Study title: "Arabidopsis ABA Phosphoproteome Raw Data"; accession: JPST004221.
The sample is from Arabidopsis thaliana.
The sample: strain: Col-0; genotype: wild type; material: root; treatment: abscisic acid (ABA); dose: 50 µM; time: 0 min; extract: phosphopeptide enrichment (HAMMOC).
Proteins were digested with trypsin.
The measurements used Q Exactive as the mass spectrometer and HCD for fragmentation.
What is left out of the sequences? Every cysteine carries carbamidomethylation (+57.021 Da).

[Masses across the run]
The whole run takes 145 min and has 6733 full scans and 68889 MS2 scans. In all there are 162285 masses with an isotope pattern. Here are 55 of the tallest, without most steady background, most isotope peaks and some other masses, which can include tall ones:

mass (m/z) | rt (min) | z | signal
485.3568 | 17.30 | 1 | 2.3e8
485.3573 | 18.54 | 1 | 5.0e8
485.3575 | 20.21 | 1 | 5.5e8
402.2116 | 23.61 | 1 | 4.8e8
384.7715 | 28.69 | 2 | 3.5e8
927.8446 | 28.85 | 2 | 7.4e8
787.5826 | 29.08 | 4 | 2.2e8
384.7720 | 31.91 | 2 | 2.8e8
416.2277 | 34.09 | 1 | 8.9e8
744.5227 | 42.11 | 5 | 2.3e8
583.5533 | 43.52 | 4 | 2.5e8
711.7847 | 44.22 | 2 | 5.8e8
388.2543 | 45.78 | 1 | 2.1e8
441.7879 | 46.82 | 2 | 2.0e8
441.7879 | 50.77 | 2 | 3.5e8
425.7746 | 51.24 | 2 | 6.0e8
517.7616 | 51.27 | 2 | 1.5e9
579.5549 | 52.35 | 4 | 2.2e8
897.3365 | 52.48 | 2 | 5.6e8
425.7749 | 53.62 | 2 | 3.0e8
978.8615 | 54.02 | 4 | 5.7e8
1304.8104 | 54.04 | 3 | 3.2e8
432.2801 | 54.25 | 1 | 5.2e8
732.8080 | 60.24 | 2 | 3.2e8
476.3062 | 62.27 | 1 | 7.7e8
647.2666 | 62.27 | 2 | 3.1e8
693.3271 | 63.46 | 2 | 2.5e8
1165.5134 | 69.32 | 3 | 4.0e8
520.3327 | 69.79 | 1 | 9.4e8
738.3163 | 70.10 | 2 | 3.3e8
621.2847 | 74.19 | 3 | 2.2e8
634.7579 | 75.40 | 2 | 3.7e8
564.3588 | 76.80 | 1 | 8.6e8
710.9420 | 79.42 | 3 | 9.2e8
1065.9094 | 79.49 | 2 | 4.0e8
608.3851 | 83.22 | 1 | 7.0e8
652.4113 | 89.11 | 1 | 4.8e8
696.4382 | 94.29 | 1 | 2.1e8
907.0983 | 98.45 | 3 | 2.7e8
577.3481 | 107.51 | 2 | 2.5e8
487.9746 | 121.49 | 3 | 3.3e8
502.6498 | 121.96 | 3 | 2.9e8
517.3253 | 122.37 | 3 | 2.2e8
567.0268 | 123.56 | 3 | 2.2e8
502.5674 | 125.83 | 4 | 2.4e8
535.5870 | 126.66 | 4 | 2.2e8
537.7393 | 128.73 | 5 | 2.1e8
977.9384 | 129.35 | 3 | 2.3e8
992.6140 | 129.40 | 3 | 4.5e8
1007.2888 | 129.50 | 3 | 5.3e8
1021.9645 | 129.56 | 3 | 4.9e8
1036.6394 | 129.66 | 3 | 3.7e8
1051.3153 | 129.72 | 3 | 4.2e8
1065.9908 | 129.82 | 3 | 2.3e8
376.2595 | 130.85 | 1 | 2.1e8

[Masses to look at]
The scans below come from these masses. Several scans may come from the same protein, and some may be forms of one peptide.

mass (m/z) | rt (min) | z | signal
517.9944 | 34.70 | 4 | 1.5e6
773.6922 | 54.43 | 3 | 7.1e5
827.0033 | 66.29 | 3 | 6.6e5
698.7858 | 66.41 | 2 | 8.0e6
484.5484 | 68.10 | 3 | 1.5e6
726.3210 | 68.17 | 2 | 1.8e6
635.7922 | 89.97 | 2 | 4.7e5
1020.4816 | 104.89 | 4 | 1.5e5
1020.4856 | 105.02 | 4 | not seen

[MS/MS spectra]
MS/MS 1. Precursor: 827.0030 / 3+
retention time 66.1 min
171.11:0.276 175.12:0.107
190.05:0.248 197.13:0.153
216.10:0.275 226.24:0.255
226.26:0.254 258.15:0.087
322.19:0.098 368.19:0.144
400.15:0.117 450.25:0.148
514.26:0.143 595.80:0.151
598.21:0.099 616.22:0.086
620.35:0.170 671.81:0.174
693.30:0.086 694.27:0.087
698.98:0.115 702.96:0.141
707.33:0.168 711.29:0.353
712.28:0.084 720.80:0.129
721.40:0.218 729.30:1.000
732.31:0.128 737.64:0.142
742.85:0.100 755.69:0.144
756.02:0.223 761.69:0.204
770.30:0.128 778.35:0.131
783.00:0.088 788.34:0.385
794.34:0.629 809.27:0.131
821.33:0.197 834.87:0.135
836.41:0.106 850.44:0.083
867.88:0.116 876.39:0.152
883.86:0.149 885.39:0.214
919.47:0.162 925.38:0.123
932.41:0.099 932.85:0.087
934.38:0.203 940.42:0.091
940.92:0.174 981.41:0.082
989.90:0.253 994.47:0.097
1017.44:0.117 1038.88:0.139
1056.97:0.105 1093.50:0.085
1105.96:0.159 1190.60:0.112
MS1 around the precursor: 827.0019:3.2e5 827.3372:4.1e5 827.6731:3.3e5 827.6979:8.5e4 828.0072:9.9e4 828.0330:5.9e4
Explained peaks: y1 (175.12) | y2 (322.19) | y3 (450.25) | y5 (620.35) | y6 (721.40) | y7 (850.44) | y8 (1017.44) | y11^2 (720.80) | y15^2 (932.85) | y19^3 (770.30) | b2 (171.11) | b3 (258.15) | b5 (514.26) | y8-98 (919.47) | y11-98^2 (671.81) | y11-17^2 (712.28) | y12-98^2 (707.33) | y13-98^2 (742.85) | y15-98^2 (883.86) | y16-98^2 (934.38) | y17-17^2 (1038.88) | y19-98^2 (1105.96) | b4-18 (368.19) | parent-98^3 (794.34) | parent-17^3 (821.33)
Top candidate: GLSQQTS(+79.97)DAAS(+79.97)QKS(+79.97)ETGLQFR
Probability correct: 98%

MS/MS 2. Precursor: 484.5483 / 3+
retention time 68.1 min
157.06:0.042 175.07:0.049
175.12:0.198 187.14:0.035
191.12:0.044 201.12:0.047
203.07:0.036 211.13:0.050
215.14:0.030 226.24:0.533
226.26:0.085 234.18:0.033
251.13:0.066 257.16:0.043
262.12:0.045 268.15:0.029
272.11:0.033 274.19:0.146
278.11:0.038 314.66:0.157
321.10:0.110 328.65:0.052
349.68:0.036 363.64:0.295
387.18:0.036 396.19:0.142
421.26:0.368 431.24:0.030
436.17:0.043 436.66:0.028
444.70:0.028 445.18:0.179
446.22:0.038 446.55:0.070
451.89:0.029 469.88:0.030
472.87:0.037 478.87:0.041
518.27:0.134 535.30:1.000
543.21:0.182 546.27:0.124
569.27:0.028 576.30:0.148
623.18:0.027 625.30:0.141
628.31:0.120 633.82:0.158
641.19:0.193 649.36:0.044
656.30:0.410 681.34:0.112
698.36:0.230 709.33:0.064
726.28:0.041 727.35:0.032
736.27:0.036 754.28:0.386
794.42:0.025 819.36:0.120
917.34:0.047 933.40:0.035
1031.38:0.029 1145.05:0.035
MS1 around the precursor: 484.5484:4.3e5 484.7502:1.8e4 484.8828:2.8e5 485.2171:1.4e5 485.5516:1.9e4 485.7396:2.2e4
Explained peaks: y1 (175.12) | y2 (274.19) | y3 (421.26) | y3^2 (211.13) | y4 (535.30) | y4^2 (268.15) | y5 (698.36) | y5^2 (349.68) | b2 (203.07) | b5 (641.19) | b5^2 (321.10) | b6 (754.28) | b7 (917.34) | b8 (1031.38) | y2-17 (257.16) | y4-17 (518.27) | y5-17 (681.34) | y6-17 (794.42) | y9-98^2 (576.30) | y10-98^2 (633.82) | b5-98 (543.21) | b5-18 (623.18) | b5-98^2 (272.11) | b6-98 (656.30) | b6-18 (736.27) | b6-98^2 (328.65) | b7-98 (819.36) | b8-98 (933.40) | a2 (175.07) | a6 (726.28) | parent-98^3 (451.89) | parent-17^3 (478.87) | int NF (262.12) | int YN (278.11)
Top candidate: SDS(+79.97)RDLYNFVR
Probability correct: 99%

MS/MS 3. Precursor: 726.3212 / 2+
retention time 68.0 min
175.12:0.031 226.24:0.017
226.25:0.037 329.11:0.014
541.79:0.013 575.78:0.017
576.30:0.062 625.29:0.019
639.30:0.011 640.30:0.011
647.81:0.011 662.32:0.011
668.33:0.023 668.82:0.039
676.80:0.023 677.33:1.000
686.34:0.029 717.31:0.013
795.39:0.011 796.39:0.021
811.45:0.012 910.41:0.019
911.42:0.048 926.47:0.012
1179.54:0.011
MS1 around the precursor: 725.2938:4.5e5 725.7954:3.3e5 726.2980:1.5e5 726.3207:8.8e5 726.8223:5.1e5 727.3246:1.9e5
Explained peaks: y1 (175.12) | y6 (811.45) | y7 (926.47) | y8^2 (541.79) | y9^2 (625.29) | y9-98^2 (576.30) | b10-98 (1179.54) | parent-98^2 (677.33) | parent-18^2 (717.31)
Top candidate: SDS(+79.97)RDLYNFVR
Probability correct: 99%

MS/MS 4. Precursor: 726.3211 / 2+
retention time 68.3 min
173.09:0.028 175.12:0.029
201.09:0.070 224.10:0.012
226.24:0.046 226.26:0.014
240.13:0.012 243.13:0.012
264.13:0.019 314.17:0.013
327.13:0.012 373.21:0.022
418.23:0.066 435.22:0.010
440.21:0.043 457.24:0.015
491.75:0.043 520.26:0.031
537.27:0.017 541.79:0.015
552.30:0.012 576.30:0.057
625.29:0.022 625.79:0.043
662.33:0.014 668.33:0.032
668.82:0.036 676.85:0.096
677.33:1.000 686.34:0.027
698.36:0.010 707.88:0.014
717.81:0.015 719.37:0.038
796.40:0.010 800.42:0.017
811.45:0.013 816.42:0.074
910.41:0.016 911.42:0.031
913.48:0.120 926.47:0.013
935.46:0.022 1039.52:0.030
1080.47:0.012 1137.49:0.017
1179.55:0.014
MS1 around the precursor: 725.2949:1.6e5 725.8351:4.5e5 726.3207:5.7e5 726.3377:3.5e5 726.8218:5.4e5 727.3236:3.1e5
Same precursor as scan 3 and at about the same time. The peaks in common include scan 3's y1, y6, y7, y8^2 and y9^2.
Explained peaks: y1 (175.12) | y5 (698.36) | y6 (811.45) | y7 (926.47) | y8^2 (541.79) | y9^2 (625.29) | y9-98^2 (576.30) | b9-98 (1080.47) | b10-98 (1179.55) | parent-98^2 (677.33) | parent-17^2 (717.81)
Top candidate: SDS(+79.97)RDLYNFVR
Probability correct: 98%

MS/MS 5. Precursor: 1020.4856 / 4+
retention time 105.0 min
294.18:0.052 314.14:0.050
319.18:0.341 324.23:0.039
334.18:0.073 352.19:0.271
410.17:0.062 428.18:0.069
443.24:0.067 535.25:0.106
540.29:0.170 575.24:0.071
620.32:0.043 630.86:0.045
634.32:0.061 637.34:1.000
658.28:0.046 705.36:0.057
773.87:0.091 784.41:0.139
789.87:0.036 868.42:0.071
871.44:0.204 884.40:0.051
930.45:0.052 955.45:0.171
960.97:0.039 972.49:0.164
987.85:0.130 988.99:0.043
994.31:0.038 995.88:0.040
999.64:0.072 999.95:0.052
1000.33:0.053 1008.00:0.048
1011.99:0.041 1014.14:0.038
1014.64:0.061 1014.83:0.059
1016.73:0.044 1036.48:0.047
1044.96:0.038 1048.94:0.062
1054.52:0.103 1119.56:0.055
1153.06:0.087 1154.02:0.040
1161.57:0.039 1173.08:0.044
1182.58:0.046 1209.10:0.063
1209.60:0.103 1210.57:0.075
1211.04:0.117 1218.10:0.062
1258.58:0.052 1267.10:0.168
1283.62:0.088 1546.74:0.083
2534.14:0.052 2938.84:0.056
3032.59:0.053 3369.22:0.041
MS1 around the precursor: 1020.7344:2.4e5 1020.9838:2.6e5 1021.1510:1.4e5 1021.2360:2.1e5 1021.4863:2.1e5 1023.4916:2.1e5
Explained peaks: y4 (443.24) | y5 (540.29) | y6 (637.34) | y6^2 (319.18) | y7 (784.41) | y8 (871.44) | y9 (972.49) | y10 (1119.56) | y14 (1546.74) | y14^2 (773.87) | b17^2 (1048.94) | b19^2 (1154.02) | b20^2 (1210.57) | b21^2 (1267.10) | y6-17 (620.32) | y9-17 (955.45) | b17-98^2 (999.95) | b20-98^2 (1161.57) | b21-98^2 (1218.10) | b21-17^2 (1258.58) | int SEP (314.14) | int PII (324.23) | int NSEP (428.18) | int PESNF (575.24)
Top candidate: TSS(+79.97)YPQQQPQLQHYNSEPIILPESNFTSFPPPGNR
Probability correct: 30%
Competing matches: TS(+79.97)SYPQQQPQLQHYNSEPIILPESNFTSFPPPGNR, 30%; TSSYPQQQPQLQHYNS(+79.97)EPIILPESNFTSFPPPGNR, 15%; T(+79.97)SSYPQQQPQLQHYNSEPIILPESNFTSFPPPGNR, 10%
Localization is not certain.

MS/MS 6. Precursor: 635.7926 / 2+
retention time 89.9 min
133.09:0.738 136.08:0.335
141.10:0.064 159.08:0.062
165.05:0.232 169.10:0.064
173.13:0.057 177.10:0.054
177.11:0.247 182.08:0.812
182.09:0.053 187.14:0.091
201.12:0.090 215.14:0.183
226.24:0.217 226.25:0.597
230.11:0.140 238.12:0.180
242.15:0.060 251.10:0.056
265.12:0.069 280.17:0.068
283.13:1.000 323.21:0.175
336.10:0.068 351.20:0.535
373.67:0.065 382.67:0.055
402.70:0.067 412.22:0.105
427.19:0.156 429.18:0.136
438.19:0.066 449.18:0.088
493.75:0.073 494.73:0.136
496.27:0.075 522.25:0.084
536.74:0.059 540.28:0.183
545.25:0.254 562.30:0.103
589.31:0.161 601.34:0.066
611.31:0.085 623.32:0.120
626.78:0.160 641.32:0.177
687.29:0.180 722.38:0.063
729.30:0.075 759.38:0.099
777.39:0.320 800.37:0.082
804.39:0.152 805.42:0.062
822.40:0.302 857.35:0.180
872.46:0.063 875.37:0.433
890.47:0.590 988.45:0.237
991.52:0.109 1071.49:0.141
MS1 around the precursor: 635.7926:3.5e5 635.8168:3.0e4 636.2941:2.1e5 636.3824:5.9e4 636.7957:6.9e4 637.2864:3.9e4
Explained peaks: y1 (182.08) | y2 (283.13) | y8 (822.40) | b2 (169.10) | b3 (336.10) | b4 (449.18) | b9 (875.37) | b10 (988.45) | y2-18 (265.12) | y8-18 (804.39) | b3-98 (238.12) | b4-98 (351.20) | b7-98 (562.30) | b8-18 (729.30) | b9-98 (777.39) | b9-18 (857.35) | b10-98 (890.47) | b11-98 (991.52) | b11-18 (1071.49) | a2 (141.10) | parent-18^2 (626.78) | int LT-28 (187.14) | int LT (215.14) | int QL (242.15) | int PGGSQ (427.19) | int PGGSQL (540.28) | immonium Y (136.08)
Top candidate: APS(+79.97)LPGGSQLTY
Probability correct: 98%

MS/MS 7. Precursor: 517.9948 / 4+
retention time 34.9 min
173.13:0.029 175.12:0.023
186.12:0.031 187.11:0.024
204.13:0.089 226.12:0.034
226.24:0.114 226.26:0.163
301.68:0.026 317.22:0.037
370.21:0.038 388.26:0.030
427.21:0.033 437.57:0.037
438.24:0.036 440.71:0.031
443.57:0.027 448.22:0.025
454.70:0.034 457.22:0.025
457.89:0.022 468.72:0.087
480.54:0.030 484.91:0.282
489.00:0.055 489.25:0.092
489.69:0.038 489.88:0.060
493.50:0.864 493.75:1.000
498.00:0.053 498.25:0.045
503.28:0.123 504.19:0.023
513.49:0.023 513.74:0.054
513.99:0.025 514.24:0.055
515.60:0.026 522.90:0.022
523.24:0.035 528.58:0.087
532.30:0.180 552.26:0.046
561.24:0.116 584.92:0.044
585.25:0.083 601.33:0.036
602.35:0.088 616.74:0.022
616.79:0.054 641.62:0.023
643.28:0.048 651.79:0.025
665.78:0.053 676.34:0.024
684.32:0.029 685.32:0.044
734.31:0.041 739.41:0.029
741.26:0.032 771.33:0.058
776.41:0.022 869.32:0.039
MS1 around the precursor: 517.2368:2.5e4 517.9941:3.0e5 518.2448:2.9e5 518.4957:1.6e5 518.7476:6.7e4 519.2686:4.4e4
Explained peaks: y2 (204.13) | y3 (317.22) | y4 (388.26) | y5 (503.28) | y6 (602.35) | y6^2 (301.68) | y7 (739.41) | y7^2 (370.21) | y10^2 (532.30) | y12^3 (443.57) | y14^3 (515.60) | b6 (741.26) | b7 (869.32) | b11^2 (665.78) | b12^2 (734.31) | b12^3 (489.88) | b13^3 (522.90) | b14^3 (561.24) | b15^3 (584.92) | b17^3 (641.62) | y2-18 (186.12) | y2-17 (187.11) | b4-98 (427.21) | b5-98 (514.24) | b6-98 (643.28) | b7-98 (771.33) | b8-98^2 (454.70) | b11-98^2 (616.79) | b12-98^2 (685.32) | parent-98^4 (493.50) | parent-18^4 (513.49) | parent-17^4 (513.74) | int PQ (226.12) | int PQVHVD (676.34) | parent-98^4 13C (493.75) | parent-17^4 13C (513.99) | b13^3 13C (523.24) | b15^3 13C (585.25)
Top candidate: SRNS(+79.97)SEQHPQVHVDALGK
Probability correct: 50%
Competing matches: S(+79.97)RNSSEQHPQVHVDALGK, 35%; SRNSS(+79.97)EQHPQVHVDALGK, 15%
Localization is not certain.

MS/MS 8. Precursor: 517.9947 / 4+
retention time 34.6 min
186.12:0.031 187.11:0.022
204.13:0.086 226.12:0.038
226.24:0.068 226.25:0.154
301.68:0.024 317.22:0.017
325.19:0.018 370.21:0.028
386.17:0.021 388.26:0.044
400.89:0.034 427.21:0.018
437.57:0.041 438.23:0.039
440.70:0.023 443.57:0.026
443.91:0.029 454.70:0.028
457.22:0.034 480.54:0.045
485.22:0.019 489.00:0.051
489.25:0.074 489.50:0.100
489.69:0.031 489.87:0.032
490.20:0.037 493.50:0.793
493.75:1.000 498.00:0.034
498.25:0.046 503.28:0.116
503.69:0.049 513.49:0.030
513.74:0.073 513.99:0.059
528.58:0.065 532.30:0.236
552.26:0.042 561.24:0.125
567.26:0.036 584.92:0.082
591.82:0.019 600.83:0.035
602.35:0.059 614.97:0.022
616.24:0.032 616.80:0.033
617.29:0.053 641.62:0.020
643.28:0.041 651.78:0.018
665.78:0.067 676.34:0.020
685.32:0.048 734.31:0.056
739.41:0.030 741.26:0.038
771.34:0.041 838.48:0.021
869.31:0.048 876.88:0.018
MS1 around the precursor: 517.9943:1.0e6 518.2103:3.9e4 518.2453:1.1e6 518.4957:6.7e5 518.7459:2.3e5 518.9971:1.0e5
Explained peaks: y2 (204.13) | y3 (317.22) | y4 (388.26) | y5 (503.28) | y6 (602.35) | y6^2 (301.68) | y7 (739.41) | y7^2 (370.21) | y8 (838.48) | y10^2 (532.30) | y11^2 (600.83) | y11^3 (400.89) | y12^3 (443.57) | b6 (741.26) | b7 (869.31) | b8^2 (503.69) | b10^2 (616.24) | b11^2 (665.78) | b12^2 (734.31) | b12^3 (489.87) | b14^3 (561.24) | b15^2 (876.88) | b15^3 (584.92) | b17^3 (641.62) | y2-18 (186.12) | y2-17 (187.11) | y11-18^2 (591.82) | b4-98 (427.21) | b6-98 (643.28) | b7-98 (771.34) | b7-98^2 (386.17) | b8-98^2 (454.70) | b10-98^2 (567.26) | b12-98^2 (685.32) | parent-98^4 (493.50) | parent-18^4 (513.49) | parent-17^4 (513.74) | int PQ (226.12) | int PQV (325.19) | int PQVHVD (676.34) | y12^3 13C (443.91) | b12^3 13C (490.20) | parent-98^4 13C (493.75) | parent-17^4 13C (513.99)
Top candidate: SRNS(+79.97)SEQHPQVHVDALGK
Probability correct: 50%
Competing matches: S(+79.97)RNSSEQHPQVHVDALGK, 30%; SRNSS(+79.97)EQHPQVHVDALGK, 15%
Localization is not certain.

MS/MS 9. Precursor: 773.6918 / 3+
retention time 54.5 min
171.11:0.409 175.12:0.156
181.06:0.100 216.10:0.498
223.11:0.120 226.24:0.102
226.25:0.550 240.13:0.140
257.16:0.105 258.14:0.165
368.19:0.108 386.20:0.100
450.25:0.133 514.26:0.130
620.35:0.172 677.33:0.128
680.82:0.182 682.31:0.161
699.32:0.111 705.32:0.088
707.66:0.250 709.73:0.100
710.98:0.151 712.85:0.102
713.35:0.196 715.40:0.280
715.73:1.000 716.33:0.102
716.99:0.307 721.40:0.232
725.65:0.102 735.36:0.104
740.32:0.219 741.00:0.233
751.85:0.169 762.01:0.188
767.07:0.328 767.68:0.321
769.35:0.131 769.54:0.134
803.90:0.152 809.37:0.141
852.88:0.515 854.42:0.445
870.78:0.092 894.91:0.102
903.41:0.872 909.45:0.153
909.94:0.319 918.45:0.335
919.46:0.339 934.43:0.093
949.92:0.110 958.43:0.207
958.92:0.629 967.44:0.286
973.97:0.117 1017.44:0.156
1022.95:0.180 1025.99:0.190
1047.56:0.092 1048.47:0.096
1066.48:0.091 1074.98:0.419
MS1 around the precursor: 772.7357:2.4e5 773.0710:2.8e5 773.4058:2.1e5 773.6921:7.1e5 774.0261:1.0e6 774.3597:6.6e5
Relative to scan 1, the neutral mass is about 159.93 Da lighter. Shared peaks include scan 1's b2, b3, b5, y1, y3, y5, y6 and y8. Moved by the same mass, divided by the ion's charge: that scan's y15^2 to 852.88, y19^3 to 716.99.
Explained peaks: y1 (175.12) | y3 (450.25) | y5 (620.35) | y6 (721.40) | y8 (1017.44) | y11^2 (680.82) | y12^2 (716.33) | y13^2 (751.85) | y14^2 (809.37) | y15^2 (852.88) | y16^2 (903.41) | y17^2 (967.44) | y19^2 (1074.98) | y19^3 (716.99) | b2 (171.11) | b3 (258.14) | b4 (386.20) | b5 (514.26) | y8-98 (919.46) | y9-98 (1047.56) | y15-98^2 (803.90) | y16-98^2 (854.42) | y17-98^2 (918.45) | y17-18^2 (958.43) | y17-17^2 (958.92) | y18-17^2 (1022.95) | y19-98^2 (1025.99) | b3-18 (240.13) | b4-18 (368.19) | parent-18^3 (767.68) | int SQ (216.10) | int QK (257.16)
Top candidate: GLSQQTSDAASQKS(+79.97)ETGLQFR
Probability correct: 95%

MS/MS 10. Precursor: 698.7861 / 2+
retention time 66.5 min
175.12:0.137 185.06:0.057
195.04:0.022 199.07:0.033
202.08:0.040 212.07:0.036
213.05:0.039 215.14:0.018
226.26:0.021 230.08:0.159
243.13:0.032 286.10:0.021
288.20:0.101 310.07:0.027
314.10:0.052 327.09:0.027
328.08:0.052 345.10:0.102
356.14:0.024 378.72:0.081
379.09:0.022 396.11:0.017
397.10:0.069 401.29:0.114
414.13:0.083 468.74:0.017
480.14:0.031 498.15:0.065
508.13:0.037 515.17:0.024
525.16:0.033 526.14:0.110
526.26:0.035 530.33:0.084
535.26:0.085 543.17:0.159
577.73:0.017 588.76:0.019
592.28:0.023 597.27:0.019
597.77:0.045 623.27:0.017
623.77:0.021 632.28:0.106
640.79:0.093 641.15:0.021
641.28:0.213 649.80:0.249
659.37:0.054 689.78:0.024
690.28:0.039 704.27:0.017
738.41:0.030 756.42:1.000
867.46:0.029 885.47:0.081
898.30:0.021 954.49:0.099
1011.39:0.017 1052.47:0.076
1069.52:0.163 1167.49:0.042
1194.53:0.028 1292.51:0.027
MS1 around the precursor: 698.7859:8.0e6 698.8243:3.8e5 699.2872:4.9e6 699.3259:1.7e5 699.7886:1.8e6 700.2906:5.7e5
Explained peaks: y1 (175.12) | y2 (288.20) | y3 (401.29) | y4 (530.33) | y5 (659.37) | y6 (756.42) | y6^2 (378.72) | y7 (885.47) | y8 (1052.47) | y9 (1167.49) | b2 (230.08) | b3 (345.10) | b5 (641.15) | y6-18 (738.41) | y7-18 (867.46) | y8-98 (954.49) | y9-98 (1069.52) | y9-98^2 (535.26) | y10-98^2 (592.28) | b2-18 (212.07) | b2-17 (213.05) | b3-18 (327.09) | b3-17 (328.08) | b4-98 (414.13) | b5-98 (543.17) | b8-98 (898.30) | b9-98 (1011.39) | a2 (202.08) | parent-98^2 (649.80) | parent-18^2 (689.78) | parent-17^2 (690.28) | int EL-28 (215.14) | int EL (243.13) | int EPE (356.14)
Top candidate: DNDS(+79.97)EPEELLR
Probability correct: 99%

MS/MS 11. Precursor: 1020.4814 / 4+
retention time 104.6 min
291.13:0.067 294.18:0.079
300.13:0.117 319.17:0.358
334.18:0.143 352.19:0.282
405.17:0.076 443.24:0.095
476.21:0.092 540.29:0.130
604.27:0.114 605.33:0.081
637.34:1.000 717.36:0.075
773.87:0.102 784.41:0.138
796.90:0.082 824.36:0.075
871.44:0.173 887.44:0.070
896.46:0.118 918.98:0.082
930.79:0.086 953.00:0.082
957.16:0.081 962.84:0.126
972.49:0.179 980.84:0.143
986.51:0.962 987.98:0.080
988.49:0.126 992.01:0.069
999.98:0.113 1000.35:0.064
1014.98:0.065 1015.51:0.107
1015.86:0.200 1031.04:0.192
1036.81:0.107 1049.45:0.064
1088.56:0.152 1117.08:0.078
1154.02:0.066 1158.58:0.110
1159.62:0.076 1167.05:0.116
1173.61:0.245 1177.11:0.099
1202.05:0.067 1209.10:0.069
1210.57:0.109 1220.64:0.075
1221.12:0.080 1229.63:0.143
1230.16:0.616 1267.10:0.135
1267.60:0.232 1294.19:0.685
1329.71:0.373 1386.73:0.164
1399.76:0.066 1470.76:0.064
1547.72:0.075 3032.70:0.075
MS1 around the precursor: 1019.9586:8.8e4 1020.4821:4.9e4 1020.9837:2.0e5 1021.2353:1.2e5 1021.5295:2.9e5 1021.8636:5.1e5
Explained peaks: y4 (443.24) | y5 (540.29) | y6 (637.34) | y6^2 (319.17) | y7 (784.41) | y8 (871.44) | y9 (972.49) | y14^2 (773.87) | y18^2 (992.01) | b19^2 (1154.02) | b21^2 (1267.10) | b20-17^2 (1202.05) | b21^2 13C (1267.60)
Top candidate: TSSYPQQQPQLQHY(+79.97)NSEPIILPESNFTSFPPPGNR
Probability correct: 25%
Competing matches: TSSY(+79.97)PQQQPQLQHYNSEPIILPESNFTSFPPPGNR, 15%; TSS(+79.97)YPQQQPQLQHYNSEPIILPESNFTSFPPPGNR, 15%; TS(+79.97)SYPQQQPQLQHYNSEPIILPESNFTSFPPPGNR, 15%; other, 30%
Localization is not certain.

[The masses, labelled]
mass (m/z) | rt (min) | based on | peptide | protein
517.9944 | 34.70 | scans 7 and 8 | SRNS(+79.97)SEQHPQVHVDALGK (site uncertain) | PAT1H1
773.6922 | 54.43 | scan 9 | GLSQQTSDAASQKS(+79.97)ETGLQFR | PAT1H1
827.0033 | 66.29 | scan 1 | GLSQQTS(+79.97)DAAS(+79.97)QKS(+79.97)ETGLQFR | PAT1H1
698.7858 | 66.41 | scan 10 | DNDS(+79.97)EPEELLR | CIP7
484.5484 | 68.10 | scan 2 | SDS(+79.97)RDLYNFVR | PAT1H1
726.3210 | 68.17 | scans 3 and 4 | SDS(+79.97)RDLYNFVR | PAT1H1
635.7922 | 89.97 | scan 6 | APS(+79.97)LPGGSQLTY | PAT1H1
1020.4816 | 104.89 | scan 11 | TSSYPQQQPQLQHY(+79.97)NSEPIILPESNFTSFPPPGNR (only a guess) | PAT1H1, if the peptide is right
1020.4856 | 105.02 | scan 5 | TSS(+79.97)YPQQQPQLQHYNSEPIILPESNFTSFPPPGNR (site uncertain) | PAT1H1

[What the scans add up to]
- Scans 1, 2, 3, 4, 5, 6, 7, 8 and 9: 5 peptides of Protein PAT1 homolog 1 (PAT1H1, F4J077). These scans cover residues 4-14, 157-191, 203-214, 348-368 and 429-446 of its 782 residues. Scan 11 may belong here too.